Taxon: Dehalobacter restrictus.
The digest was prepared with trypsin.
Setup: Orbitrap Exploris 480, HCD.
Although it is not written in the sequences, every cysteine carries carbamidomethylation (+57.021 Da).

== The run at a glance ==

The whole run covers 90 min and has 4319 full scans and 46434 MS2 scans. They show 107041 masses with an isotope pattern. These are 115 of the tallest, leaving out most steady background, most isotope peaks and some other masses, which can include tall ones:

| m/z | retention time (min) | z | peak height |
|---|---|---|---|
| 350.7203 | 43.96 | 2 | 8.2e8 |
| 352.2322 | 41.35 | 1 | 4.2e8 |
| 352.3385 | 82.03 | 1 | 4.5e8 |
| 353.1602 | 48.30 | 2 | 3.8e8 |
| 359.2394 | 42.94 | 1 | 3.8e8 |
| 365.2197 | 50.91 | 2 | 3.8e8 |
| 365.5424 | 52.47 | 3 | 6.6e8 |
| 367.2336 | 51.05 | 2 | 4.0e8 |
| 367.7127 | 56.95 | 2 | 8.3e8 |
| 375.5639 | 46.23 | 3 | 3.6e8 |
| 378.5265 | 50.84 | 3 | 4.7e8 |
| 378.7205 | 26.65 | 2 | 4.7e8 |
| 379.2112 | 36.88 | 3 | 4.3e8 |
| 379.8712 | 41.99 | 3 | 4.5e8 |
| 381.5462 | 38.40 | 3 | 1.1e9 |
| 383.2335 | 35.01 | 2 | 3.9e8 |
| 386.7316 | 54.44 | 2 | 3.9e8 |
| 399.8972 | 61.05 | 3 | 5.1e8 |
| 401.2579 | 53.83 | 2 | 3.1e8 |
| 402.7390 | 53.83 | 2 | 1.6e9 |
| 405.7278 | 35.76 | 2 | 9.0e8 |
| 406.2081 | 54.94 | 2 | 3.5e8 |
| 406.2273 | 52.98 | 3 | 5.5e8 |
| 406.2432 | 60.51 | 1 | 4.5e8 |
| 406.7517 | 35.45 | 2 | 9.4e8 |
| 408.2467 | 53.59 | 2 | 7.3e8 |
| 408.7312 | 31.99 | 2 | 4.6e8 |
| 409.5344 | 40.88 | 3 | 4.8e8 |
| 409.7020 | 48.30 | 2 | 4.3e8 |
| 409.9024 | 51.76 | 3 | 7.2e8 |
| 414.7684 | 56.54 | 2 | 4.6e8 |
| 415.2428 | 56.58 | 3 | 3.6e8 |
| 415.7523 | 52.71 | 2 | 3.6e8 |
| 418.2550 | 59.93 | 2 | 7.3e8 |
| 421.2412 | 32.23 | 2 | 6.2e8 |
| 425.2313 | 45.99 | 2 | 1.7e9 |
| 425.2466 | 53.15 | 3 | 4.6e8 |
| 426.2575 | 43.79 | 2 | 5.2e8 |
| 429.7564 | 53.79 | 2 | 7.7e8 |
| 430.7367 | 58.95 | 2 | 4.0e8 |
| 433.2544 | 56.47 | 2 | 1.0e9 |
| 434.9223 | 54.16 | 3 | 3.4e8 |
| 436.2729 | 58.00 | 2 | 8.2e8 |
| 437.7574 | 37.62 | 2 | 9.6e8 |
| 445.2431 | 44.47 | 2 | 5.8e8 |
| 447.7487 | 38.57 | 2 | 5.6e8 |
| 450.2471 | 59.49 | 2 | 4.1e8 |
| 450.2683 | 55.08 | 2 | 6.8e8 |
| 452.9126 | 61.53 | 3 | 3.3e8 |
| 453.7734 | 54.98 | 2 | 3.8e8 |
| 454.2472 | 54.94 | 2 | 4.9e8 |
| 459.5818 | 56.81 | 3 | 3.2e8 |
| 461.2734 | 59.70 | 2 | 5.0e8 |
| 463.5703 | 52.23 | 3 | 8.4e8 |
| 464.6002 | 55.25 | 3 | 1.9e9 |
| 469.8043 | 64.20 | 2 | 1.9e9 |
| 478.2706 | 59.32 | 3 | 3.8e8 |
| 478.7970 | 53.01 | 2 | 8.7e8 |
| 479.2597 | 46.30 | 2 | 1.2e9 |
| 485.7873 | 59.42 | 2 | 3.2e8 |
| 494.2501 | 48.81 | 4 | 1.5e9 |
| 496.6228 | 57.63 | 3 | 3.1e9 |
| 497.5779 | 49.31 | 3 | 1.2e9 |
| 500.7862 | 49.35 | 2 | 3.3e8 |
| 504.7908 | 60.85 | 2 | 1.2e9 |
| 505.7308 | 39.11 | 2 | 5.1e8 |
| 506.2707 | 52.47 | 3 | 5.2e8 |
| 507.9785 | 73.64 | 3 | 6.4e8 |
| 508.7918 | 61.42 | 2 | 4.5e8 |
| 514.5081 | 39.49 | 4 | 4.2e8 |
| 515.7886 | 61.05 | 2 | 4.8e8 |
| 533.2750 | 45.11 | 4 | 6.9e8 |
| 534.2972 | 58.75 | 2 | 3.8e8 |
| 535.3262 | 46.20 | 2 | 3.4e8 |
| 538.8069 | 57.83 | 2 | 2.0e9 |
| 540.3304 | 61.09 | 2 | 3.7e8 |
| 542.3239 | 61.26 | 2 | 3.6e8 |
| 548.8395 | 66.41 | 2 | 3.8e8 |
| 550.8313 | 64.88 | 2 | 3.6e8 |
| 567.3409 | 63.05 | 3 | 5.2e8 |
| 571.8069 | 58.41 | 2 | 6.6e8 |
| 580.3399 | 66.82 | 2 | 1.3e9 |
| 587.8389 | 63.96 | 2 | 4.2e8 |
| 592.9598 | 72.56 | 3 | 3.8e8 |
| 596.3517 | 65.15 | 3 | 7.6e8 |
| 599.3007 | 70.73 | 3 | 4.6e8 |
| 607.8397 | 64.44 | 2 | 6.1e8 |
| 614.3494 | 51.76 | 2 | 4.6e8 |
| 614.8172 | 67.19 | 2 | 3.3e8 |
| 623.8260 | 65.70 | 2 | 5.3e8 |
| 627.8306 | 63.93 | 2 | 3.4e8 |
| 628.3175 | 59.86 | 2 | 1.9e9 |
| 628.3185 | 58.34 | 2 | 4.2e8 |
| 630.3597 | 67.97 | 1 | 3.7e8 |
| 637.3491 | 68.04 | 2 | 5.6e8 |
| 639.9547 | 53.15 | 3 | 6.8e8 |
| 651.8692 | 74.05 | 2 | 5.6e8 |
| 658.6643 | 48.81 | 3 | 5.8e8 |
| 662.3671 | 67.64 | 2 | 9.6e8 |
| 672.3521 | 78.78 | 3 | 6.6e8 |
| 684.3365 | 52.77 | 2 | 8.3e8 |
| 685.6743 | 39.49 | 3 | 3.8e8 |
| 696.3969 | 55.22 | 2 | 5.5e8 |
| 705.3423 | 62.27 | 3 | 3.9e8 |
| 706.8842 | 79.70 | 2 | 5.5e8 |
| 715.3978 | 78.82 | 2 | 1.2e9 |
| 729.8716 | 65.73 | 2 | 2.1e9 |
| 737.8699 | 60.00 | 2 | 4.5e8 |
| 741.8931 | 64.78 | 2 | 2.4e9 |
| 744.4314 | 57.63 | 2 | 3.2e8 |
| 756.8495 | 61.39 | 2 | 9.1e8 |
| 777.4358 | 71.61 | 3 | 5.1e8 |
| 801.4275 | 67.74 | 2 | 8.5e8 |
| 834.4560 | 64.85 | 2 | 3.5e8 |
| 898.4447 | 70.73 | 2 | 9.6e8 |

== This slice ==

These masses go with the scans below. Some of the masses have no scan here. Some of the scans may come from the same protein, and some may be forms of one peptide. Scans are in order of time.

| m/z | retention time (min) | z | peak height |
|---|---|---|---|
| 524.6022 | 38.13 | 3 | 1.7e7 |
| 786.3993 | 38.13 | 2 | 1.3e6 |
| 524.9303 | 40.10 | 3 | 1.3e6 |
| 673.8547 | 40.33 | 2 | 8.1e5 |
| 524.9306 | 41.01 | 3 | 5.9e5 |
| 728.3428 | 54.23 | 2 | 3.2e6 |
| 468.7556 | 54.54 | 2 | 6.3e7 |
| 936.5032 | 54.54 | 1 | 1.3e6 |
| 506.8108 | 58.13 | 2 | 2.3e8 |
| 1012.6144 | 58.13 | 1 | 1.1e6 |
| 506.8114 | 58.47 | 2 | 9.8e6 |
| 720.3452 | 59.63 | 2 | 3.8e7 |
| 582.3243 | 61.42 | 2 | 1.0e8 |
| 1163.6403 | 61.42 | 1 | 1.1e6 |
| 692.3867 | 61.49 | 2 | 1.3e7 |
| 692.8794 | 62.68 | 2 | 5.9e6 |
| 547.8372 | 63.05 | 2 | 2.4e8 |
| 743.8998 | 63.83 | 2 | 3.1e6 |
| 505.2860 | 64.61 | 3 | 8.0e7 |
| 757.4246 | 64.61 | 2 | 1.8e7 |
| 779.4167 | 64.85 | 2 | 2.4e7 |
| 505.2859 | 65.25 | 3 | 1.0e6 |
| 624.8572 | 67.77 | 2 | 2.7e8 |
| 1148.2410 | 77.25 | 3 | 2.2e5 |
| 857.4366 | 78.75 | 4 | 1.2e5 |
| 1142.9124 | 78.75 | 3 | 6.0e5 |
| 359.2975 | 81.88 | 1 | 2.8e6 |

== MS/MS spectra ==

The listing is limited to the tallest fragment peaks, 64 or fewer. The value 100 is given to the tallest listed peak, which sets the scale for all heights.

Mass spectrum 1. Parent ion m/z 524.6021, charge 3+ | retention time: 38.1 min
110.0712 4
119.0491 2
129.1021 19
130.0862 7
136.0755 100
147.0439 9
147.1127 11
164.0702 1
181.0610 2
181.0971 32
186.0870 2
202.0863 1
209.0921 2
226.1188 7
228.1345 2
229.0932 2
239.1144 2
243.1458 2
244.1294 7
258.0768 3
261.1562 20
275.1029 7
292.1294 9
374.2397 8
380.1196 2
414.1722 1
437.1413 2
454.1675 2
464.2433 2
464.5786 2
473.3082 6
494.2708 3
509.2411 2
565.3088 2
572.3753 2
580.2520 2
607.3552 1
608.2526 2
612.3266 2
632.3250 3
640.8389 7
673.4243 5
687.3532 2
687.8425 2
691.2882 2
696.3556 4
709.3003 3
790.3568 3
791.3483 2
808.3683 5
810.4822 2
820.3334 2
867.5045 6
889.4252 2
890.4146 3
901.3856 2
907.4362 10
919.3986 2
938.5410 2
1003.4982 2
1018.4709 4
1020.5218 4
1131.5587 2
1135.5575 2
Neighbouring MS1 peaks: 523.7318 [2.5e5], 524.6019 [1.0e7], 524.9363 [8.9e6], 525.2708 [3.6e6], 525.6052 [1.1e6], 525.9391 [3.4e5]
Fragment matches:
- imm(H), 110.0712
- y1-H2O+, 129.1021
- y1-NH3+, 130.0862
- imm(Y), 136.0755
- y1+, 147.1127
- int. QG, 186.0870
- int. IN, 228.1345
- int. NN, 229.0932
- int. HT, 239.1144
- y2-H2O+, 243.1458
- y2-NH3+, 244.1294
- y2+, 261.1562
- b2-NH3+, 275.1029
- b2+, 292.1294
- y3+, 374.2397
- y4+, 473.3082
- y5+, 572.3753
- y12++, 612.3266
- y13-NH3++, 632.3250
- y13++, 640.8389
- y6+, 673.4243
- y14-NH3++, 696.3556
- y7+, 810.4822
- y8+, 867.5045
- y9+, 938.5410
Best hit: YQGGNNAGHTVVINK, 99%

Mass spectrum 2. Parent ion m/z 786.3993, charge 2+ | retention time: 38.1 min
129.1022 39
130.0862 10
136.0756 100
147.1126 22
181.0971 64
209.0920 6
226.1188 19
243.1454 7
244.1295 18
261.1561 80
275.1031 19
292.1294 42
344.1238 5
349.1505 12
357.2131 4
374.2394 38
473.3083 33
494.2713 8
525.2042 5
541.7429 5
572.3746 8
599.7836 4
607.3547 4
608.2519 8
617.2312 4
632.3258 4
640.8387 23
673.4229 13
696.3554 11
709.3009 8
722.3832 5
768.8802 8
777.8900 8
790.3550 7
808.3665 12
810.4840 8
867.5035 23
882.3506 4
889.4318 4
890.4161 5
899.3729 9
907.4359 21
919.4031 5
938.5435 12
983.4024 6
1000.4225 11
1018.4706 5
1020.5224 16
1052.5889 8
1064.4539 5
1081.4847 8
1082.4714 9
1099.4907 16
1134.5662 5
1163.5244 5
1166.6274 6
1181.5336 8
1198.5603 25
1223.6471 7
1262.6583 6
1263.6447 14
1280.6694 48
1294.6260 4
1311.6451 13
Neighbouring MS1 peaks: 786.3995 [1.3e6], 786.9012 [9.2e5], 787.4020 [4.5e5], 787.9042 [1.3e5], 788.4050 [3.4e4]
The same neutral mass as scan 1, at another charge and at about the same time. Recurring here: scan 1's y3+, y4+, y5+, y6+, y7+, y8+, y9+ and y13++.
Fragment matches:
- y1-H2O+, 129.1022
- y1-NH3+, 130.0862
- imm(Y), 136.0756
- y1+, 147.1126
- y2-H2O+, 243.1454
- y2-NH3+, 244.1295
- y2+, 261.1561
- b2-NH3+, 275.1031
- b2+, 292.1294
- b3+, 349.1505
- y3-NH3+, 357.2131
- y3+, 374.2394
- y4+, 473.3083
- y5+, 572.3746
- b12++, 599.7836
- b6-NH3+, 617.2312
- y13-NH3++, 632.3258
- y13++, 640.8387
- y6+, 673.4229
- y14-NH3++, 696.3554
- precursor-NH3++, 777.8900
- y7+, 810.4840
- y8+, 867.5035
- b9-NH3+, 882.3506
- b9+, 899.3729
- y9+, 938.5435
- b10-NH3+, 983.4024
- b10+, 1000.4225
- y10+, 1052.5889
- b11-H2O+, 1081.4847
- b11-NH3+, 1082.4714
- b11+, 1099.4907
- y11+, 1166.6274
- b12-NH3+, 1181.5336
- b12+, 1198.5603
- y12+, 1223.6471
- y13-H2O+, 1262.6583
- y13-NH3+, 1263.6447
- y13+, 1280.6694
- b13-NH3+, 1294.6260
- b13+, 1311.6451
Best hit: YQGGNNAGHTVVINK, 99%

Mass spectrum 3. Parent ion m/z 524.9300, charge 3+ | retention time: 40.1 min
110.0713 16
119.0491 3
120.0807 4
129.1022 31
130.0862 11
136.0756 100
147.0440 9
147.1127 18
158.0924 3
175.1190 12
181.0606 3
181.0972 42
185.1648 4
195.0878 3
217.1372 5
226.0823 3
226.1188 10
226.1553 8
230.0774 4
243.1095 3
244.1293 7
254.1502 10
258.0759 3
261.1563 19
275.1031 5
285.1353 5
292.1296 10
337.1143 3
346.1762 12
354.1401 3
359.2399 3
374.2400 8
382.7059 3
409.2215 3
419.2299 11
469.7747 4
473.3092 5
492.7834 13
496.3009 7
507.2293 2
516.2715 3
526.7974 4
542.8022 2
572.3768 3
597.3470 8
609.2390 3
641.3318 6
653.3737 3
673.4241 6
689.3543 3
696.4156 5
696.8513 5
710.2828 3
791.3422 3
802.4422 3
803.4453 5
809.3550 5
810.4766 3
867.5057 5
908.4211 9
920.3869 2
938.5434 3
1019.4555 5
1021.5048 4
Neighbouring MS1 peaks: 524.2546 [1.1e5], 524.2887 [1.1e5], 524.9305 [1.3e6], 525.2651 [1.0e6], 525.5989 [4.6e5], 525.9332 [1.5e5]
Against scan 1, the neutral mass is about 0.98 Da heavier. Shared peaks include that scan's y2+, y3+, y4+, y5+, y6+, y7+, y8+ and y9+. Shifted by that mass, divided by the ion's charge: that scan's y13++ to 641.3318.
Fragment matches:
- imm(H), 110.0713
- y1-H2O+, 129.1022
- y1-NH3+, 130.0862
- imm(Y), 136.0756
- y1+, 147.1127
- int. GH, 195.0878
- int. N[Deamidated]N, 230.0774
- int. QGG, 243.1095
- y2-NH3+, 244.1293
- y2+, 261.1563
- b2-NH3+, 275.1031
- b2+, 292.1296
- y3+, 374.2400
- y9++, 469.7747
- y4+, 473.3092
- y10++, 526.7974
- y5+, 572.3768
- y13++, 641.3318
- y6+, 673.4241
- y14-NH3++, 696.8513
- y7+, 810.4766
- y8+, 867.5057
- y9+, 938.5434
Best hit: YQGGN[Deamidated]NAGHTVVINK, 90% or YQGGNN[Deamidated]AGHTVVINK, 5%
These differ only in where the modification sits.

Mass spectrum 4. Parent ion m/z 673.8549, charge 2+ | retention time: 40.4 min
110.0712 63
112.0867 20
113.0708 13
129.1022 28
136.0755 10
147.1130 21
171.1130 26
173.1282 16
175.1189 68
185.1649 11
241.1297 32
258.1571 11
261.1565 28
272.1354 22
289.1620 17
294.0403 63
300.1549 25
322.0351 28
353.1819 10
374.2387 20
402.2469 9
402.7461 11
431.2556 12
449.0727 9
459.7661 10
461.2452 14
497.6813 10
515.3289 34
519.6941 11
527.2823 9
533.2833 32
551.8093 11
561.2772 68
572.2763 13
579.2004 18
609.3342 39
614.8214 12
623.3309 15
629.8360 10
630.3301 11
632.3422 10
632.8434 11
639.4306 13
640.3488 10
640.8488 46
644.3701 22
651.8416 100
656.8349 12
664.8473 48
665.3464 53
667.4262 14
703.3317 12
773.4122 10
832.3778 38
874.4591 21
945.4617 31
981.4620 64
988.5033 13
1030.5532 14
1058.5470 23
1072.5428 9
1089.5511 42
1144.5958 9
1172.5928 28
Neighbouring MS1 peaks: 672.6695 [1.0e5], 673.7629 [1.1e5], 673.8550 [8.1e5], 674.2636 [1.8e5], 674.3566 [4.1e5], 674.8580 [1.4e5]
Fragment matches: none
Best hit: none found

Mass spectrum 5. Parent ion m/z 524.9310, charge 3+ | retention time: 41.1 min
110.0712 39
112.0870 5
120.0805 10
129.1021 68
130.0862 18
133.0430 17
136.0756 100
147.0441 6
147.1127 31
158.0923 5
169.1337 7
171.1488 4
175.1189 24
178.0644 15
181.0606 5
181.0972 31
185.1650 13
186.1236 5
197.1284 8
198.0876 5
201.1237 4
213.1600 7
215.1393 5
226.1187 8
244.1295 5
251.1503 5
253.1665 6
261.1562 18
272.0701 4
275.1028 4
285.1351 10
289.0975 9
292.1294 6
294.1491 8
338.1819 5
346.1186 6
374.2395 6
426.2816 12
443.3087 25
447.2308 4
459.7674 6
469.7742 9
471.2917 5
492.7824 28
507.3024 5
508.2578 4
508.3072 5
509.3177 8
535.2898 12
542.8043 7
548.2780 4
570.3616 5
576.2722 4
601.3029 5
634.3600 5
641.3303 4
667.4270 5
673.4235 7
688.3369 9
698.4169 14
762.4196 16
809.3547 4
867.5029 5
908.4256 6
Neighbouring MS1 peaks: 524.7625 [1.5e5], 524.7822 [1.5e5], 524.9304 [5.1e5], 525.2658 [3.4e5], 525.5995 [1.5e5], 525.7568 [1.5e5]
Fragment matches:
- imm(H), 110.0712
- y1-H2O+, 129.1021
- y1-NH3+, 130.0862
- imm(Y), 136.0756
- y1+, 147.1127
- y2-NH3+, 244.1295
- y2+, 261.1562
- b2-NH3+, 275.1028
- b2+, 292.1294
- int. HTV, 338.1819
- y3+, 374.2395
- y9++, 469.7742
- y13++, 641.3303
- y6+, 673.4235
- y8+, 867.5029
Best hit: YQGGN[Deamidated]NAGHTVVINK, 45% or YQGGNN[Deamidated]AGHTVVINK, 45%

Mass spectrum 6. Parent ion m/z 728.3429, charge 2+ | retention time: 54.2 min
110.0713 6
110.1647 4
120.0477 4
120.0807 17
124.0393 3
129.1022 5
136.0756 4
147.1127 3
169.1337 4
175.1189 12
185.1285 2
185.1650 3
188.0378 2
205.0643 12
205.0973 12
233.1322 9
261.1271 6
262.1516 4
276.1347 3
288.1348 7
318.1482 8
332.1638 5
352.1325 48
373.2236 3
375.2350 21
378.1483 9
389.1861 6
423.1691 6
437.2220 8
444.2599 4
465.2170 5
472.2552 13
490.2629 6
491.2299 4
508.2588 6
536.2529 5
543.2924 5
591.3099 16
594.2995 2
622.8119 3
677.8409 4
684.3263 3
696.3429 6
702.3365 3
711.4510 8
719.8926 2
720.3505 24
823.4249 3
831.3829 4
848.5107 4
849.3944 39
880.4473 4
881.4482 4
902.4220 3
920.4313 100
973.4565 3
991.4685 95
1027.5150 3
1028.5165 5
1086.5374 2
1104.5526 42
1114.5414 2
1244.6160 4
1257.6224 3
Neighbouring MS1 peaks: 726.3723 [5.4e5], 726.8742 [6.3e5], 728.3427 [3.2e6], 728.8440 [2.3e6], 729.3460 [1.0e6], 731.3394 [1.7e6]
Fragment matches:
- imm(F), 120.0807
- y1+, 175.1189
- int. LA, 185.1285
- int. GM[Oxidation], 205.0643
- b2+, 205.0973
- int. M[Oxidation]L-CO, 233.1322
- int. M[Oxidation]L, 261.1271
- y2+, 262.1516
- b3-CH4SO+, 288.1348
- int. GM[Oxidation]L, 318.1482
- int. M[Oxidation]LA, 332.1638
- b3+, 352.1325
- y3+, 375.2350
- int. GM[Oxidation]LA, 389.1861
- a4+, 437.2220
- b4+, 465.2170
- y4-H2O+, 472.2552
- y4+, 490.2629
- a5+, 508.2588
- b5+, 536.2529
- b6-CH4SO+, 543.2924
- y5+, 591.3099
- precursor-CH4SO++, 696.3429
- y6-H2O+, 702.3365
- y6+, 720.3505
- y7-H2O+, 831.3829
- y7+, 849.3944
- y8-H2O+, 902.4220
- y8+, 920.4313
- y9-H2O+, 973.4565
- y9+, 991.4685
- y10-H2O+, 1086.5374
- y10+, 1104.5526
- y12-CH4SO+, 1244.6160
Best hit: FGM[Oxidation]LAAEETDLSR, 99%

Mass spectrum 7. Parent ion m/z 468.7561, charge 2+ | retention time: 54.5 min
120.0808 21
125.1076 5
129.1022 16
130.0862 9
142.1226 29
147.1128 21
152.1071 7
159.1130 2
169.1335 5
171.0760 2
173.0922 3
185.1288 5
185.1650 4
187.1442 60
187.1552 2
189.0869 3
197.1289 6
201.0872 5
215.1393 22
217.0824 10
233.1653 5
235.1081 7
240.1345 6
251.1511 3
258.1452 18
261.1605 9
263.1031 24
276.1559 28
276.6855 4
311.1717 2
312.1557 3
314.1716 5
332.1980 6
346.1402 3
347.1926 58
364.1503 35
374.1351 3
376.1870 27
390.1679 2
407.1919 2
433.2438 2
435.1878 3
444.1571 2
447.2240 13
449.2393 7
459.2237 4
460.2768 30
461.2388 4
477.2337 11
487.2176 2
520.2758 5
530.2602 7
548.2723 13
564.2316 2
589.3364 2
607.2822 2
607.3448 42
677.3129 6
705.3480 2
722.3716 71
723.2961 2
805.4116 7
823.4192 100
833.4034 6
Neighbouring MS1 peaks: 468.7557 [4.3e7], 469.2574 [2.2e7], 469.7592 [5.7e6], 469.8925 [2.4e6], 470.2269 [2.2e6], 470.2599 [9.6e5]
Fragment matches:
- imm(F), 120.0808
- y1-H2O+, 129.1022
- y1-NH3+, 130.0862
- y1+, 147.1128
- int. AE-CO, 173.0922
- int. LA, 185.1288
- a2+, 187.1442
- int. TD-CO, 189.0869
- b2-H2O+, 197.1289
- int. AE, 201.0872
- b2+, 215.1393
- int. TD, 217.0824
- int. FL-CO, 233.1653
- int. DF-CO, 235.1081
- y2-H2O+, 258.1452
- int. FL, 261.1605
- int. DF, 263.1031
- y2+, 276.1559
- b3-H2O+, 312.1557
- int. LAE, 314.1716
- int. FLA, 332.1980
- int. TDF-H2O, 346.1402
- y3+, 347.1926
- int. TDF, 364.1503
- int. DFL, 376.1870
- int. DFLA, 447.2240
- a4+, 449.2393
- b4-H2O+, 459.2237
- y4+, 460.2768
- int. FLAE, 461.2388
- b4+, 477.2337
- y5-H2O+, 589.3364
- y5+, 607.3448
- y6-NH3+, 705.3480
- y6+, 722.3716
- y7-H2O+, 805.4116
- y7+, 823.4192
Best hit: ITDFLAEK, 99%

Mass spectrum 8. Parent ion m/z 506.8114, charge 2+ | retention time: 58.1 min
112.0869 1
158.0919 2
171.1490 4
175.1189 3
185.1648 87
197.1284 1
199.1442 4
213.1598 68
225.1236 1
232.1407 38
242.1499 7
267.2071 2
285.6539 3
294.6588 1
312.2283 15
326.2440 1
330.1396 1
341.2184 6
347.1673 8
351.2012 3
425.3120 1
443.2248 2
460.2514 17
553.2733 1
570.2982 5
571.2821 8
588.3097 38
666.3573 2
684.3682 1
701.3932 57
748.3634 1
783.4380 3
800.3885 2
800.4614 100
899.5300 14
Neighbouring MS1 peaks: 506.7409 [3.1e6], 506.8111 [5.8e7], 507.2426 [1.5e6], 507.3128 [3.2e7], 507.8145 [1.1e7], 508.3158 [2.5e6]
Fragment matches:
- imm(R-NH3), 112.0869
- y1-NH3+, 158.0919
- int. VV-CO, 171.1490
- y1+, 175.1189
- a2+, 185.1648
- int. VV, 199.1442
- b2+, 213.1598
- y2+, 232.1407
- int. LQ, 242.1499
- y5-H2O++, 285.6539
- y5++, 294.6588
- b3+, 312.2283
- y3-NH3+, 330.1396
- int. VLQ, 341.2184
- y3+, 347.1673
- y6++, 351.2012
- b4+, 425.3120
- y4-NH3+, 443.2248
- y4+, 460.2514
- y5-H2O+, 570.2982
- y5-NH3+, 571.2821
- y5+, 588.3097
- y6-NH3+, 684.3682
- y6+, 701.3932
- y7-NH3+, 783.4380
- y7+, 800.4614
- y8+, 899.5300
Best hit: IVVLQIDGR, 99%

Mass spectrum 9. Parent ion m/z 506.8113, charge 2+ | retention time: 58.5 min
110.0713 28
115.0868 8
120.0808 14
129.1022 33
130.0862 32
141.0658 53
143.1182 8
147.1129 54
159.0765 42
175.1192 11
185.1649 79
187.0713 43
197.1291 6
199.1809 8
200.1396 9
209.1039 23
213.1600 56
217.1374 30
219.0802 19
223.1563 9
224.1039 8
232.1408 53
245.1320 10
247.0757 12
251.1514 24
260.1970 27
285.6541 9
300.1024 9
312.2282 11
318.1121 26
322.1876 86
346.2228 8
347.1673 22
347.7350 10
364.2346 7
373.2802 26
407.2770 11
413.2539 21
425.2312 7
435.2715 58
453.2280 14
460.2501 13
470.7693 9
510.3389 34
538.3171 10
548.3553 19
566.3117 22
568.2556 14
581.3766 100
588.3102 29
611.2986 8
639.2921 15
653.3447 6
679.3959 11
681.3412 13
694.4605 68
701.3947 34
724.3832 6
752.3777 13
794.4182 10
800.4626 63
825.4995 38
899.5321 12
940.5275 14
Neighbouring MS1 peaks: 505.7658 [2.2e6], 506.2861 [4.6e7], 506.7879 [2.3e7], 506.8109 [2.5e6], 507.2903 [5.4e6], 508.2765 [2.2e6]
The same precursor as scan 8 and at about the same time. The peaks in common include scan 8's y1+, y2+, y3+, y4+, y5+, y6+, y7+ and y8+.
Fragment matches:
- y1+, 175.1192
- a2+, 185.1649
- b2+, 213.1600
- y2+, 232.1408
- y5-H2O++, 285.6541
- b3+, 312.2282
- y3+, 347.1673
- y4+, 460.2501
- y5+, 588.3102
- y6+, 701.3947
- y7+, 800.4626
- y8+, 899.5321
Best hit: IVVLQIDGR, 99%
Looks chimeric with: ADMLAHLLK, charge 2, m/z 506.29; its peaks: y1+ 147.1129, b2+ 187.0713, y2+ 260.1970, b3+ 318.1121, y3+ 373.2802, y4+ 510.3389, y5+ 581.3766, b6+ 639.2921, y6+ 694.4605, b7+ 752.3777, y7+ 825.4995, y8+ 940.5275

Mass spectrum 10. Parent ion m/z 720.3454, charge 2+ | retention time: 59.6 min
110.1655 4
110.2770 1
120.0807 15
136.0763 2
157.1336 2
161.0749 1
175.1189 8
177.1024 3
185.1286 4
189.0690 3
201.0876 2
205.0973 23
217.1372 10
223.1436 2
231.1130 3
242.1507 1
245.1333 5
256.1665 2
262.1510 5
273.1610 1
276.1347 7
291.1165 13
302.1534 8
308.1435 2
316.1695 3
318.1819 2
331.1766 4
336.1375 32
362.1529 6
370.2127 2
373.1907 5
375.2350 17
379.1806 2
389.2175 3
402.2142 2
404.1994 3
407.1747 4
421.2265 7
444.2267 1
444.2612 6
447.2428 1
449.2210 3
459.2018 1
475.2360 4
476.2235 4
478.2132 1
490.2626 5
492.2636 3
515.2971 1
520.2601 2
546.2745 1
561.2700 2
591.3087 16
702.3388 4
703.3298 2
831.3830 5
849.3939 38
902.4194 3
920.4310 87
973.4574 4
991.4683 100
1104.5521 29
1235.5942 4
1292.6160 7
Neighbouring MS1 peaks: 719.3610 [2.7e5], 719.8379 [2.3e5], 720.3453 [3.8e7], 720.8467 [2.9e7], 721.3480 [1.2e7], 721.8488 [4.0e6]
Relative to scan 6, this peptide measures about 15.99 Da lighter. The peaks in common include that scan's y1+, y2+, y3+, y4+, y5+, y8+, y9+ and y10+. Moved by the same mass: scan 6's b3+ to 336.1375, b4+ to 449.2210, b5+ to 520.2601.
Fragment matches:
- imm(F), 120.0807
- int. LA-CO, 157.1336
- int. GM-CO, 161.0749
- y1+, 175.1189
- a2+, 177.1024
- int. LA, 185.1286
- int. GM, 189.0690
- int. AE, 201.0876
- b2+, 205.0973
- int. ML-CO, 217.1372
- int. ML, 245.1333
- int. LAA, 256.1665
- y2+, 262.1510
- int. GML, 302.1534
- a3+, 308.1435
- int. MLA, 316.1695
- b3+, 336.1375
- int. GMLA, 373.1907
- y3+, 375.2350
- a4+, 421.2265
- b4+, 449.2210
- y4+, 490.2626
- a5+, 492.2636
- b5+, 520.2601
- y5+, 591.3087
- y6-NH3+, 703.3298
- y8-H2O+, 902.4194
- y8+, 920.4310
- y9-H2O+, 973.4574
- y9+, 991.4683
- y10+, 1104.5521
- y11+, 1235.5942
- y12+, 1292.6160
Best hit: FGMLAAEETDLSR, 99%

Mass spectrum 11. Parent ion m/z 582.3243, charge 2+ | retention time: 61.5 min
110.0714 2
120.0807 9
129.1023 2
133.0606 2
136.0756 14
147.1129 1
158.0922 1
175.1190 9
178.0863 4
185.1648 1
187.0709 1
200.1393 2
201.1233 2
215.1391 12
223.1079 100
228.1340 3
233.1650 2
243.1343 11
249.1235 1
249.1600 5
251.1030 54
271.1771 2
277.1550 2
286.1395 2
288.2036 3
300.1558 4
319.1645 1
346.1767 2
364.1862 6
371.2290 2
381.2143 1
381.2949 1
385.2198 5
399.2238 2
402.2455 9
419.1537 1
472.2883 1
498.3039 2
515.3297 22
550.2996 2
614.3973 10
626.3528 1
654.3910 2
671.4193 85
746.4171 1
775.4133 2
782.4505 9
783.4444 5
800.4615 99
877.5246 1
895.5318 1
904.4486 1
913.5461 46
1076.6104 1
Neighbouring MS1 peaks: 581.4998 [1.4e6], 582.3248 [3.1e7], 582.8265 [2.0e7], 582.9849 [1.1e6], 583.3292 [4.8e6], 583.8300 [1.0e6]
Fragment matches:
- imm(Y), 136.0756
- y1-NH3+, 158.0922
- y1+, 175.1190
- int. EG, 187.0709
- int. IN-CO, 200.1393
- int. IE-CO, 215.1391
- a2+, 223.1079
- int. IN, 228.1340
- int. IE, 243.1343
- int. YI-CO, 249.1600
- b2+, 251.1030
- y2-NH3+, 271.1771
- int. YI, 277.1550
- int. EGV, 286.1395
- y2+, 288.2036
- int. IEG, 300.1558
- b3-H2O+, 346.1767
- b3+, 364.1862
- y3-NH3+, 385.2198
- int. IEGV, 399.2238
- y3+, 402.2455
- y4-NH3+, 498.3039
- y4+, 515.3297
- y5+, 614.3973
- y6-NH3+, 654.3910
- y6+, 671.4193
- y7-H2O+, 782.4505
- y7+, 800.4615
- y8-H2O+, 895.5318
- y8+, 913.5461
- y9+, 1076.6104
Best hit: SYIEGVINLR, 99%

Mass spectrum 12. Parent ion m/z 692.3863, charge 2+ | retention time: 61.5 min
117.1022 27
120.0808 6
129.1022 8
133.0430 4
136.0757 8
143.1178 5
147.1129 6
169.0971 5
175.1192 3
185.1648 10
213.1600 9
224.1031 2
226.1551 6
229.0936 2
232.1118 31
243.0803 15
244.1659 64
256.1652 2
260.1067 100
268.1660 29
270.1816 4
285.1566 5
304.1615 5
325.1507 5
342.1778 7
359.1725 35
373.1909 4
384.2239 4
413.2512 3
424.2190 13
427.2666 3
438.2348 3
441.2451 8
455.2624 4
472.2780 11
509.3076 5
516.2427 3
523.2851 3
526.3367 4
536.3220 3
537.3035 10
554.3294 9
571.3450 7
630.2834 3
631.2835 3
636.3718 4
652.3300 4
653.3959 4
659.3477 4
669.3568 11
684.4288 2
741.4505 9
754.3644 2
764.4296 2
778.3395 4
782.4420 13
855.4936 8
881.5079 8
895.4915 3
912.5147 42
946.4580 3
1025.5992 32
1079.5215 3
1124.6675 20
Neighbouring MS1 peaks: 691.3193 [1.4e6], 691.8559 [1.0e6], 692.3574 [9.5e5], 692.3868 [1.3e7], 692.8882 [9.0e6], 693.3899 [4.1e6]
Fragment matches:
- y1-H2O+, 129.1022
- imm(C(cam)), 133.0430
- y1+, 147.1129
- int. VI-CO, 185.1648
- int. VI, 213.1600
- y2-H2O+, 226.1551
- int. GNG, 229.0936
- a2+, 232.1118
- y2+, 244.1659
- b2+, 260.1067
- int. VIG, 270.1816
- int. IGN, 285.1566
- int. IGNG, 342.1778
- b3+, 359.1725
- int. CVI, 373.1909
- int. VIGN, 384.2239
- y4+, 472.2780
- y5+, 571.3450
- y6+, 684.4288
- y7+, 741.4505
- y8+, 855.4936
- y9-NH3+, 895.4915
- y11+, 1124.6675
Best hit: VCVIGNGLVIDPK, 99%

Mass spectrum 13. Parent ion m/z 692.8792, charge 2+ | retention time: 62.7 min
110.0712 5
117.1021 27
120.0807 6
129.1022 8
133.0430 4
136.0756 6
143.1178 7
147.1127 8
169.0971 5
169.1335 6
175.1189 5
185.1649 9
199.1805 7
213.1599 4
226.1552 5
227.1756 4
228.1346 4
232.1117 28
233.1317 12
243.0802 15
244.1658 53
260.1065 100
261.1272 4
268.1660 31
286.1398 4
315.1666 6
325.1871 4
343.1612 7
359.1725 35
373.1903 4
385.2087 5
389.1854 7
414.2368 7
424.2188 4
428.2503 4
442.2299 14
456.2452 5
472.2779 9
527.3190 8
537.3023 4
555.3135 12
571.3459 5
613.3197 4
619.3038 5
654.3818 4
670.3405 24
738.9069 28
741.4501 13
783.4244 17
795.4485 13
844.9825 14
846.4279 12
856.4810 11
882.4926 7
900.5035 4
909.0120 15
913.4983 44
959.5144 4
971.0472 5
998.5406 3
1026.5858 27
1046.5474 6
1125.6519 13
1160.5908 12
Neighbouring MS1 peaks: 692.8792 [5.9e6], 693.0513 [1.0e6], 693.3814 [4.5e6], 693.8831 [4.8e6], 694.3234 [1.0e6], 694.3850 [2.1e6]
Relative to scan 12, the neutral mass is about 0.99 Da heavier. The peaks in common include that scan's b2+, b3+, y1+, y2+, y4+, y5+ and y7+. Moved by the same mass: that scan's y8+ to 856.4810, y11+ to 1125.6519.
Fragment matches:
- y1-H2O+, 129.1022
- imm(C(cam)), 133.0430
- y1+, 147.1127
- int. VI-CO, 185.1649
- int. VI, 213.1599
- y2-H2O+, 226.1552
- a2+, 232.1117
- y2+, 244.1658
- b2+, 260.1065
- int. IGN[Deamidated], 286.1398
- int. IGN[Deamidated]G, 343.1612
- b3+, 359.1725
- int. CVI, 373.1903
- int. VIGN[Deamidated], 385.2087
- y4+, 472.2779
- y5+, 571.3459
- y7+, 741.4501
- y8+, 856.4810
- y10+, 1026.5858
- y11+, 1125.6519
Best hit: VCVIGN[Deamidated]GLVIDPK, 99%

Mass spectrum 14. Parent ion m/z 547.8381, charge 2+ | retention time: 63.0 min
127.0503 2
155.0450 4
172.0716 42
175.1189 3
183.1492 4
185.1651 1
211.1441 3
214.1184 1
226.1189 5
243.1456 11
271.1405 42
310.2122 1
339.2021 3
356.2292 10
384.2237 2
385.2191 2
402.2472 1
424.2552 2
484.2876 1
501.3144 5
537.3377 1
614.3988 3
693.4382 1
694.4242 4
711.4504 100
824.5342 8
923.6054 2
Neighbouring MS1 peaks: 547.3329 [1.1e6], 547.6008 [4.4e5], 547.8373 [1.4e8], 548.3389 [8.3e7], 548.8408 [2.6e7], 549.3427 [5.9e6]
Fragment matches:
- b2-NH3+, 155.0450
- b2+, 172.0716
- y1+, 175.1189
- int. IP-CO, 183.1492
- int. IP, 211.1441
- int. NV, 214.1184
- a3+, 243.1456
- b3+, 271.1405
- int. VIP, 310.2122
- y6++, 356.2292
- b4+, 384.2237
- y3-NH3+, 385.2191
- y3+, 402.2472
- int. NVIP, 424.2552
- y4-NH3+, 484.2876
- y4+, 501.3144
- int. PIVNL, 537.3377
- y5+, 614.3988
- y6-NH3+, 694.4242
- y6+, 711.4504
- y7+, 824.5342
- y8+, 923.6054
Best hit: GNVIPIVNLR, 99%

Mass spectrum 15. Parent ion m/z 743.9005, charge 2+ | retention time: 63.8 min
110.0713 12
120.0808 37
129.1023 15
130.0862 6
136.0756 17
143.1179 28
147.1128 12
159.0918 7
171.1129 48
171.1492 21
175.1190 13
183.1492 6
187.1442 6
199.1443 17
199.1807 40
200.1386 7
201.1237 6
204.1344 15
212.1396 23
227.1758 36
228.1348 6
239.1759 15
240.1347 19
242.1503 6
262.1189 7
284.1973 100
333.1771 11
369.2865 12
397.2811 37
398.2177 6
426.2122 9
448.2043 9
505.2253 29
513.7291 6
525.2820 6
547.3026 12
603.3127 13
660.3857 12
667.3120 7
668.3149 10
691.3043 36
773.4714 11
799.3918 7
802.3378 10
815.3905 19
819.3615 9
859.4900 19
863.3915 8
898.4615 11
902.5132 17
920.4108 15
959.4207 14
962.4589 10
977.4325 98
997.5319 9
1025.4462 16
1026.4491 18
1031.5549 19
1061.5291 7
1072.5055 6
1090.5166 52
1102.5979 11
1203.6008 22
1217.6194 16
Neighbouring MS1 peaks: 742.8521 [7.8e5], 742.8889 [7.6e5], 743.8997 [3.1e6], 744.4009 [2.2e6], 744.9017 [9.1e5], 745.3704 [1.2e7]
Fragment matches:
- y1-H2O+, 129.1023
- y1-NH3+, 130.0862
- a2+, 143.1179
- y1+, 147.1128
- imm(W), 159.0918
- b2+, 171.1129
- int. IL-CO, 199.1807
- y2+, 204.1344
- int. IL, 227.1758
- b3+, 284.1973
- y3+, 333.1771
- a4+, 369.2865
- b4+, 397.2811
- y4+, 448.2043
- y5+, 505.2253
- y6+, 691.3043
- y7-NH3+, 802.3378
- y7+, 819.3615
- y8+, 920.4108
- y9-H2O+, 959.4207
- y9+, 977.4325
- y10-H2O+, 1072.5055
- y10+, 1090.5166
- y11+, 1203.6008
Best hit: AVILIGTQWGDEGK, 99%

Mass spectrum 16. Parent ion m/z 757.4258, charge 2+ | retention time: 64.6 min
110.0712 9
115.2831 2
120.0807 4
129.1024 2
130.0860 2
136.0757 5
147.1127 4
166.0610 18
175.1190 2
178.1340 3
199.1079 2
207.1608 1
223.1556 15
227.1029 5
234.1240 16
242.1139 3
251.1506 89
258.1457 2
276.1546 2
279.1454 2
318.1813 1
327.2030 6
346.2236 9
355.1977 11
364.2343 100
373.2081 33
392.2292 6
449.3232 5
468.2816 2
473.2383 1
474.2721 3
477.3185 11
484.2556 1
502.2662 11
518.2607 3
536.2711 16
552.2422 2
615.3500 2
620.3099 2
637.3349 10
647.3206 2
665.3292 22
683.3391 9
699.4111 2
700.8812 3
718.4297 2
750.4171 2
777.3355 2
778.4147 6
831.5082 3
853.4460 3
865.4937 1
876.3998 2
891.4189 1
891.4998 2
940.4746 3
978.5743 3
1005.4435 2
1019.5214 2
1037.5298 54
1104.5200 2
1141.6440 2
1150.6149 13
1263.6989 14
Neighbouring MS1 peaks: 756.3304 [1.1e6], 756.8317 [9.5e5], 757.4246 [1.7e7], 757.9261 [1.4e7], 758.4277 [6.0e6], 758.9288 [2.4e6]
Fragment matches:
- imm(H), 110.0712
- imm(F), 120.0807
- y1-H2O+, 129.1024
- y1-NH3+, 130.0860
- imm(Y), 136.0757
- y1+, 147.1127
- int. PE-CO, 199.1079
- a2+, 223.1556
- int. PE, 227.1029
- int. PSG, 242.1139
- b2+, 251.1506
- y2-H2O+, 258.1457
- y2+, 276.1546
- int. GIF, 318.1813
- b3-H2O+, 346.2236
- y3-H2O+, 355.1977
- b3+, 364.2343
- y3+, 373.2081
- a4+, 449.3232
- b4+, 477.3185
- int. PSGIF, 502.2662
- y4-H2O+, 518.2607
- y4+, 536.2711
- y5-H2O+, 665.3292
- y5+, 683.3391
- y12++, 700.8812
- b7+, 718.4297
- y6-H2O+, 778.4147
- b8+, 831.5082
- y7+, 853.4460
- y8+, 940.4746
- b9+, 978.5743
- y9-H2O+, 1019.5214
- y9+, 1037.5298
- b10+, 1141.6440
- y10+, 1150.6149
- y11+, 1263.6989
Best hit: LHLIPSGIFYPEK, 99%

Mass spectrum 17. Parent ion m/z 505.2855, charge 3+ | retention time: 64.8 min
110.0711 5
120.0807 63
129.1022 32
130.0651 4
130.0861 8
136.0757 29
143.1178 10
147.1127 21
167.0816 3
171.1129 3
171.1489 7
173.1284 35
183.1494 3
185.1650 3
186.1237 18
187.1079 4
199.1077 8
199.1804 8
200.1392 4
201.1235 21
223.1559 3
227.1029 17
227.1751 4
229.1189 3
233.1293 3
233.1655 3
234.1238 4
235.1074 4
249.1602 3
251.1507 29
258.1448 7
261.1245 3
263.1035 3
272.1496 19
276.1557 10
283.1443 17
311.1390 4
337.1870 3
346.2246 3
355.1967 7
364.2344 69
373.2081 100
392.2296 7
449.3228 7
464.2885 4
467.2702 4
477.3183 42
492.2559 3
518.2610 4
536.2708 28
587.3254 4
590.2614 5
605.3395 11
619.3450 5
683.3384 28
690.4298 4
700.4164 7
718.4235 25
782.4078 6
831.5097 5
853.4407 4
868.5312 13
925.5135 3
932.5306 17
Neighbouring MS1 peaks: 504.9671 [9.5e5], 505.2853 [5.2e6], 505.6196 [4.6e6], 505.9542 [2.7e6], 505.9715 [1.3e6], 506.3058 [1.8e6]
The same neutral mass as scan 16, in a different charge state and at about the same time. Shared peaks include scan 16's b7+, b8+, y1+, y2+, y3+, y4+, y5+ and y7+.
Fragment matches:
- imm(H), 110.0711
- imm(F), 120.0807
- y1-H2O+, 129.1022
- y1-NH3+, 130.0861
- imm(Y), 136.0757
- int. GI-CO, 143.1178
- y1+, 147.1127
- int. GI, 171.1129
- y3++, 187.1079
- int. PE-CO, 199.1077
- int. LI-CO, 199.1804
- a2+, 223.1559
- int. PE, 227.1029
- int. LI, 227.1751
- int. YP-CO, 233.1293
- b2+, 251.1507
- y2-H2O+, 258.1448
- int. YP, 261.1245
- y2+, 276.1557
- int. FY-CO, 283.1443
- int. FY, 311.1390
- b3-H2O+, 346.2246
- y3-H2O+, 355.1967
- b3+, 364.2344
- y3+, 373.2081
- a4+, 449.3228
- b4+, 477.3183
- y4-H2O+, 518.2610
- y4+, 536.2708
- y5+, 683.3384
- a7+, 690.4298
- b7-H2O+, 700.4164
- b7+, 718.4235
- b8+, 831.5097
- y7+, 853.4407
Best hit: LHLIPSGIFYPEK, 99%

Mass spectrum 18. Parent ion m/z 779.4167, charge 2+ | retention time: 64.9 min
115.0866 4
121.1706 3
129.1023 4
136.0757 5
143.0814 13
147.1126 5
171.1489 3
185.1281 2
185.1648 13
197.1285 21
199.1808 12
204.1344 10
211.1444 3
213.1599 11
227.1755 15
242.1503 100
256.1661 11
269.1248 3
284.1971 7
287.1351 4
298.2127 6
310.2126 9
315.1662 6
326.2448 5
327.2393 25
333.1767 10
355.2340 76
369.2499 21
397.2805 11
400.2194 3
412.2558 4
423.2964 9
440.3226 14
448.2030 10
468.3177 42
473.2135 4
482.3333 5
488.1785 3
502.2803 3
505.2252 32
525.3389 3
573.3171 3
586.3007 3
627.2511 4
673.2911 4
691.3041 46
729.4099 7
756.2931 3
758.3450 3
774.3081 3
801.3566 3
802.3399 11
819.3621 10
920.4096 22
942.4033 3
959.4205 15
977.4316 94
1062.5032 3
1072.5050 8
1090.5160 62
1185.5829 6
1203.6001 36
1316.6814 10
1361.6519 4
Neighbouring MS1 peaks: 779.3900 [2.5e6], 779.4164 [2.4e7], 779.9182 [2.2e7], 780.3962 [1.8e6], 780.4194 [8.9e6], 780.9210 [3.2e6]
Relative to scan 15, the neutral mass is about 71.03 Da heavier. Shared peaks include that scan's y4+, y5+, y6+, y7+, y8+, y9+, y10+ and y11+. Shifted by that mass: that scan's b2+ to 242.1503 (b3+ here), b3+ to 355.2340 (b4+ here), b4+ to 468.3177 (b5+ here).
Fragment matches:
- a2+, 115.0866
- y1-H2O+, 129.1023
- b2+, 143.0814
- y1+, 147.1126
- int. VI-CO, 185.1648
- int. IL-CO, 199.1808
- y2+, 204.1344
- int. VI, 213.1599
- int. IL, 227.1755
- b3+, 242.1503
- int. GTQ-H2O, 269.1248
- int. AVI, 284.1971
- int. GTQ, 287.1351
- y3-H2O+, 315.1662
- int. VIL, 326.2448
- a4+, 327.2393
- y3+, 333.1767
- b4+, 355.2340
- int. AVIL, 397.2805
- int. IGTQ, 400.2194
- a5+, 440.3226
- y4+, 448.2030
- b5+, 468.3177
- int. GTQW, 473.2135
- int. WGDE, 488.1785
- y5+, 505.2252
- y6-H2O+, 673.2911
- y6+, 691.3041
- y7-H2O+, 801.3566
- y7-NH3+, 802.3399
- y7+, 819.3621
- y8+, 920.4096
- y9-H2O+, 959.4205
- y9+, 977.4316
- y10-H2O+, 1072.5050
- y10+, 1090.5160
- y11-H2O+, 1185.5829
- y11+, 1203.6001
- y12+, 1316.6814
Best hit: AAVILIGTQWGDEGK, 99%

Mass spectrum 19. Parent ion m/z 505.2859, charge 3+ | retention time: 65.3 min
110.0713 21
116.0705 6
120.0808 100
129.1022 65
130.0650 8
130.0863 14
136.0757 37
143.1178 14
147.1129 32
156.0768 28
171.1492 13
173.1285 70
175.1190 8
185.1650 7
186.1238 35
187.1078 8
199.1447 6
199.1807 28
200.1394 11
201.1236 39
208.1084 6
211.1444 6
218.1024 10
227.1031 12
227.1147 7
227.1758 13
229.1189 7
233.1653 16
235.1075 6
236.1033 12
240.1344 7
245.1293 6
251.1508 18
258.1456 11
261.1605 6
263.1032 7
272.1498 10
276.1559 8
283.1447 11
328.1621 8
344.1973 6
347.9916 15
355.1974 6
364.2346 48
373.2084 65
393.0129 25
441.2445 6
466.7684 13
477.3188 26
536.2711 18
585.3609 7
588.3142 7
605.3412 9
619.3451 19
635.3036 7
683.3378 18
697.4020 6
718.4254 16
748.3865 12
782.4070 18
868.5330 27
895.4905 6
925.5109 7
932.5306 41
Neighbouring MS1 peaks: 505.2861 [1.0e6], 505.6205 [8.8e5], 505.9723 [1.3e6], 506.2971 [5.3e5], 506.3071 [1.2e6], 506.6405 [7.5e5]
The same neutral mass as scan 16, in a different charge state. Shared peaks include scan 16's b3+, b4+, b7+, y1+, y2+, y3+, y4+ and y5+.
Fragment matches:
- imm(H), 110.0713
- imm(F), 120.0808
- y1-H2O+, 129.1022
- y1-NH3+, 130.0863
- imm(Y), 136.0757
- y1+, 147.1129
- y3++, 187.1078
- b2+, 251.1508
- y2-H2O+, 258.1456
- y2+, 276.1559
- y3-H2O+, 355.1974
- b3+, 364.2346
- y3+, 373.2084
- b4+, 477.3188
- y4+, 536.2711
- y5+, 683.3378
- b7+, 718.4254
Best hit: LHLIPSGIFYPEK, 99%

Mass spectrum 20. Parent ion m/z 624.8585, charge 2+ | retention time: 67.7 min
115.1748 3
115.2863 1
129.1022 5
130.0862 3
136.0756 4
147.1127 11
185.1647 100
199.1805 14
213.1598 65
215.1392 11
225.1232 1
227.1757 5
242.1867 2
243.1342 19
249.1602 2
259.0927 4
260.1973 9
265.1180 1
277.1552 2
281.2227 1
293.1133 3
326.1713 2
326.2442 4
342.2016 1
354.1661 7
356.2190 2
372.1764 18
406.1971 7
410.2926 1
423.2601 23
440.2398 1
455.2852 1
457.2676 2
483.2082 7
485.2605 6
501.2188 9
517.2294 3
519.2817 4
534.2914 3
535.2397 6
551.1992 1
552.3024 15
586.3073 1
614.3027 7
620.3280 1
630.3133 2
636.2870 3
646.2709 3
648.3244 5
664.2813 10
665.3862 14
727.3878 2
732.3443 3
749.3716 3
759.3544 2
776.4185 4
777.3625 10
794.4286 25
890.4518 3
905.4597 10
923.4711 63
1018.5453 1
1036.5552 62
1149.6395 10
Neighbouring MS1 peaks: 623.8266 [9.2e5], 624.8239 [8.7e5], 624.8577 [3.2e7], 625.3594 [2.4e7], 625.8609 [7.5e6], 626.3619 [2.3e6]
Fragment matches:
- y1-H2O+, 129.1022
- y1-NH3+, 130.0862
- imm(Y), 136.0756
- y1+, 147.1127
- a2+, 185.1647
- int. LI-CO, 199.1805
- b2+, 213.1598
- int. IE-CO, 215.1392
- int. IE-H2O, 225.1232
- int. LI, 227.1757
- y2-H2O+, 242.1867
- int. IE, 243.1342
- int. YL-CO, 249.1602
- int. EE, 259.0927
- y2+, 260.1973
- int. EY-CO, 265.1180
- int. YL, 277.1552
- int. EY, 293.1133
- b3+, 326.2442
- int. IEE-H2O, 354.1661
- int. LIE, 356.2190
- int. IEE, 372.1764
- int. LEY, 406.1971
- y3+, 423.2601
- b4+, 455.2852
- int. LIEE, 485.2605
- int. EELE, 501.2188
- int. LEYL, 519.2817
- y4-H2O+, 534.2914
- int. ELEY, 535.2397
- y4+, 552.3024
- y5+, 665.3862
- y6-H2O+, 776.4185
- y6+, 794.4286
- y7-H2O+, 905.4597
- y7+, 923.4711
- y8-H2O+, 1018.5453
- y8+, 1036.5552
- y9+, 1149.6395
Best hit: VLIEELEYLK, 99%

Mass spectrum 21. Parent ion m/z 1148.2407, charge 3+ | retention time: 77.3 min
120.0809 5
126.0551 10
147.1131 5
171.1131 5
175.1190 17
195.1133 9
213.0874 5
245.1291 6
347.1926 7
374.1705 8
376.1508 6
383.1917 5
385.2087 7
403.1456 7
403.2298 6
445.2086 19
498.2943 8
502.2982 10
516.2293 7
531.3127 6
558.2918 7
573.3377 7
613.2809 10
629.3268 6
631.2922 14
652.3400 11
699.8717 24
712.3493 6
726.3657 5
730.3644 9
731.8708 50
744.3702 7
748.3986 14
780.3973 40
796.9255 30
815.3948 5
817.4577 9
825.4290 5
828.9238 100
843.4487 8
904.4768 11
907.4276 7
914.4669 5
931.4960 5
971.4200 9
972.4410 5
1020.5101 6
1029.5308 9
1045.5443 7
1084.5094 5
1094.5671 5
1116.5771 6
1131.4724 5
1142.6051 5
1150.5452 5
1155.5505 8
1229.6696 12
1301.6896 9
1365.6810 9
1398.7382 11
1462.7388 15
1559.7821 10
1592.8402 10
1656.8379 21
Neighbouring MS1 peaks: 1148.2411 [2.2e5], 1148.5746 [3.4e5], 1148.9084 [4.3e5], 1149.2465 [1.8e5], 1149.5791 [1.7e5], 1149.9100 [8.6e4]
Fragment matches:
- int. LG, 171.1131
- y1+, 175.1190
- int. PP, 195.1133
- b4-H2O+, 383.1917
- int. DSEA, 403.1456
- int. PPPPI, 502.2982
- int. PPPPIA, 573.3377
- b6-H2O+, 613.2809
- b6+, 631.2922
- y5+, 652.3400
- y13-CH4SO++, 699.8717
- b7-H2O+, 712.3493
- b7+, 730.3644
- y13++, 731.8708
- y14-CH4SO++, 748.3986
- y14++, 780.3973
- y15-CH4SO++, 796.9255
- b8-H2O+, 825.4290
- y15++, 828.9238
- b8+, 843.4487
- y8-CH4SO+, 907.4276
- y8+, 971.4200
- y9-CH4SO+, 1020.5101
- b9+, 1029.5308
- y9+, 1084.5094
- b10+, 1142.6051
- y10+, 1155.5505
- y12-CH4SO+, 1301.6896
- y12+, 1365.6810
- y13-CH4SO+, 1398.7382
- y13+, 1462.7388
- y14+, 1559.7821
- y15-CH4SO+, 1592.8402
- y15+, 1656.8379
Best hit: VDSVTEVLWLDSEAIEPPPPIALGM[Oxidation]DSNYIR, 90%

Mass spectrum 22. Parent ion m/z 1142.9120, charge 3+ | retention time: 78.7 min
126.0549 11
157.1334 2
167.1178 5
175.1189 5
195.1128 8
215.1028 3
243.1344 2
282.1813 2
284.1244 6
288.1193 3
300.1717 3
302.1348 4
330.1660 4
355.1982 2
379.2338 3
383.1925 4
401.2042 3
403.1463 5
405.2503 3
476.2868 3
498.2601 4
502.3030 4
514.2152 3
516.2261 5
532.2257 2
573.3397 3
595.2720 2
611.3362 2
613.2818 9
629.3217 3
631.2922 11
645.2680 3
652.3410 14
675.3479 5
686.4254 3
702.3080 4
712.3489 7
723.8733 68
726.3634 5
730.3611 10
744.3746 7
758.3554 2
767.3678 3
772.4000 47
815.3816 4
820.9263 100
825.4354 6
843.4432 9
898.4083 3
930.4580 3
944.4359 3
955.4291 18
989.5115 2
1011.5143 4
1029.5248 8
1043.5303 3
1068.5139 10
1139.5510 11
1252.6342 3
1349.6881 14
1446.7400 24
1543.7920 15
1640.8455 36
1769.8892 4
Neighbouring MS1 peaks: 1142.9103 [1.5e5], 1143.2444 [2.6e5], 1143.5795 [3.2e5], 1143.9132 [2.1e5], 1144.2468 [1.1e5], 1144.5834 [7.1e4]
Against scan 21, the neutral mass is about 15.99 Da lighter. Recurring here: that scan's b6+, b7+, b8+, b9+, y1+ and y5+. Shifted by that mass: that scan's y8+ to 955.4291, y9+ to 1068.5139, y10+ to 1139.5510, y12+ to 1349.6881, y13+ to 1446.7400.
Fragment matches:
- int. PP-CO, 167.1178
- y1+, 175.1189
- int. PP, 195.1128
- b2+, 215.1028
- int. IE, 243.1344
- int. PIA, 282.1813
- b3-H2O+, 284.1244
- int. SEA, 288.1193
- int. LW, 300.1717
- b3+, 302.1348
- int. VTE, 330.1660
- int. PPIA, 379.2338
- b4-H2O+, 383.1925
- b4+, 401.2042
- int. DSEA, 403.1463
- int. PPPI, 405.2503
- int. PPPIA, 476.2868
- int. PPPPI, 502.3030
- int. PPPPIA, 573.3397
- b6-H2O+, 613.2818
- b6+, 631.2922
- y5+, 652.3410
- y12++, 675.3479
- b7-H2O+, 712.3489
- y13++, 723.8733
- b7+, 730.3611
- y6+, 767.3678
- y14++, 772.4000
- y15++, 820.9263
- b8-H2O+, 825.4354
- b8+, 843.4432
- y7+, 898.4083
- y8+, 955.4291
- b9-H2O+, 1011.5143
- b9+, 1029.5248
- y9+, 1068.5139
- y10+, 1139.5510
- y11+, 1252.6342
- y12+, 1349.6881
- y13+, 1446.7400
- y14+, 1543.7920
- y15+, 1640.8455
- y16+, 1769.8892
Best hit: VDSVTEVLWLDSEAIEPPPPIALGMDSNYIR, 99%

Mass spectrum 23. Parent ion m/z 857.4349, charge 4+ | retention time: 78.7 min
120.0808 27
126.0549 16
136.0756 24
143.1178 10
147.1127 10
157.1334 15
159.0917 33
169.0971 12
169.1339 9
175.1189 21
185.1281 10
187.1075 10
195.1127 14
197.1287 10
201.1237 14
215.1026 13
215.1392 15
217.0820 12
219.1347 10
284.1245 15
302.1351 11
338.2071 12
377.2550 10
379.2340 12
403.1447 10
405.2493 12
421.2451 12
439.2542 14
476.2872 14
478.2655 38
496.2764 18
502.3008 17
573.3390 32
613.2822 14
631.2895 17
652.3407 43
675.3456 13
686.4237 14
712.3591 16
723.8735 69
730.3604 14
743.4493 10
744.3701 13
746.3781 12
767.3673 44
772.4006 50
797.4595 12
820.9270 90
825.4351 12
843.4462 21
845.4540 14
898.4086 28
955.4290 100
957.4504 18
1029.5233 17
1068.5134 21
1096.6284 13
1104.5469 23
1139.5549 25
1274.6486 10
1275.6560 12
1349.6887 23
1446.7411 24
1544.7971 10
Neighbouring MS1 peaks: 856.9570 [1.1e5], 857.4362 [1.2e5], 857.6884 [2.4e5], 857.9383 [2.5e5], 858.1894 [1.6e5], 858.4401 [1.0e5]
The same neutral mass as scan 22, in a different charge state and at about the same time. Shared peaks include scan 22's y9+, y10+, y12+, y12++, y13+, y13++, y14++ and y15++.
Fragment matches:
- imm(Y), 136.0756
- int. AI-CO, 157.1334
- imm(W), 159.0917
- y1+, 175.1189
- int. AI, 185.1281
- a2+, 187.1075
- int. PP, 195.1127
- int. VT, 201.1237
- b2+, 215.1026
- int. SE, 217.0820
- b3-H2O+, 284.1245
- b3+, 302.1351
- int. PPIA, 379.2340
- int. DSEA, 403.1447
- int. PPPI, 405.2493
- int. PPPIA, 476.2872
- int. PPPPI, 502.3008
- int. PPPPIA, 573.3390
- b6-H2O+, 613.2822
- b6+, 631.2895
- y5+, 652.3407
- y12++, 675.3456
- y13++, 723.8735
- b7+, 730.3604
- y6+, 767.3673
- y14++, 772.4006
- y15++, 820.9270
- b8-H2O+, 825.4351
- b8+, 843.4462
- y7+, 898.4086
- y8+, 955.4290
- b9+, 1029.5233
- y9+, 1068.5134
- y10+, 1139.5549
- y12+, 1349.6887
- y13+, 1446.7411
Best hit: VDSVTEVLWLDSEAIEPPPPIALGMDSNYIR, 99%

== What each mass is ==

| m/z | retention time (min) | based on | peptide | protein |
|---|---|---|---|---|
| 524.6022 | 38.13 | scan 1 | YQGGNNAGHTVVINK | purA |
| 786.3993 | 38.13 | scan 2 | YQGGNNAGHTVVINK | purA |
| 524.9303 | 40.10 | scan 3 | YQGGN[Deamidated]NAGHTVVINK (site uncertain) | purA |
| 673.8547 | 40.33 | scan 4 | no label | - |
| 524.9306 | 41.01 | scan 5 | YQGGN[Deamidated]NAGHTVVINK (uncertain) | purA |
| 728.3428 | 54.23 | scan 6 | FGM[Oxidation]LAAEETDLSR | Chemotaxis protein CheW (A0A857DJZ3) |
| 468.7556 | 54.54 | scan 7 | ITDFLAEK | purA |
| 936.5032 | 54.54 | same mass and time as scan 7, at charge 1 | ITDFLAEK | purA |
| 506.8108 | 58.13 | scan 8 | IVVLQIDGR | Chemotaxis protein CheW (A0A857DJZ3) |
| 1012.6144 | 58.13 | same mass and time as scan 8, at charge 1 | IVVLQIDGR | Chemotaxis protein CheW (A0A857DJZ3) |
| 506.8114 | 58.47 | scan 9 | IVVLQIDGR | Chemotaxis protein CheW (A0A857DJZ3) |
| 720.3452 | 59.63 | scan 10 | FGMLAAEETDLSR | Chemotaxis protein CheW (A0A857DJZ3) |
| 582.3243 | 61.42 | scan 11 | SYIEGVINLR | Chemotaxis protein CheW (A0A857DJZ3) |
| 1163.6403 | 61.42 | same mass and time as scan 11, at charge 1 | SYIEGVINLR | Chemotaxis protein CheW (A0A857DJZ3) |
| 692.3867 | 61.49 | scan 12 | VCVIGNGLVIDPK | purA |
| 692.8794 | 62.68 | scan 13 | VCVIGN[Deamidated]GLVIDPK | purA |
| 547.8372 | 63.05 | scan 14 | GNVIPIVNLR | Chemotaxis protein CheW (A0A857DJZ3) |
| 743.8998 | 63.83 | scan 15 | AVILIGTQWGDEGK | purA |
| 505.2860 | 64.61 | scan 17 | LHLIPSGIFYPEK | purA |
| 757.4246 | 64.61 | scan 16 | LHLIPSGIFYPEK | purA |
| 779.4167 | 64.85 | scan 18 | AAVILIGTQWGDEGK | purA |
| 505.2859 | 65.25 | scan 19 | LHLIPSGIFYPEK | purA |
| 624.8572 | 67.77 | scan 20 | VLIEELEYLK | purA |
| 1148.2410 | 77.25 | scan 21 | VDSVTEVLWLDSEAIEPPPPIALGM[Oxidation]DSNYIR | Chemotaxis protein CheW (A0A857DJZ3) |
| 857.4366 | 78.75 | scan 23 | VDSVTEVLWLDSEAIEPPPPIALGMDSNYIR | Chemotaxis protein CheW (A0A857DJZ3) |
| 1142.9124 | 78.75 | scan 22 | VDSVTEVLWLDSEAIEPPPPIALGMDSNYIR | Chemotaxis protein CheW (A0A857DJZ3) |
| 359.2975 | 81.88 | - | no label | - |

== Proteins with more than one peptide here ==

- Scans 1, 2, 3, 5, 7, 12, 13, 15, 16, 17, 18, 19 and 20: 7 peptides of Adenylosuccinate synthetase (purA, A0A857DMI8). These scans cover residues 2-16, 19-26, 33-47 and 52-87 of its 427 residues.
- Scans 6, 8, 9, 10, 11, 14, 21, 22 and 23: 5 peptides of Chemotaxis protein CheW (GQ588_11655, A0A857DJZ3). These scans cover residues 40-59, 62-83 and 89-119 of its 148 residues.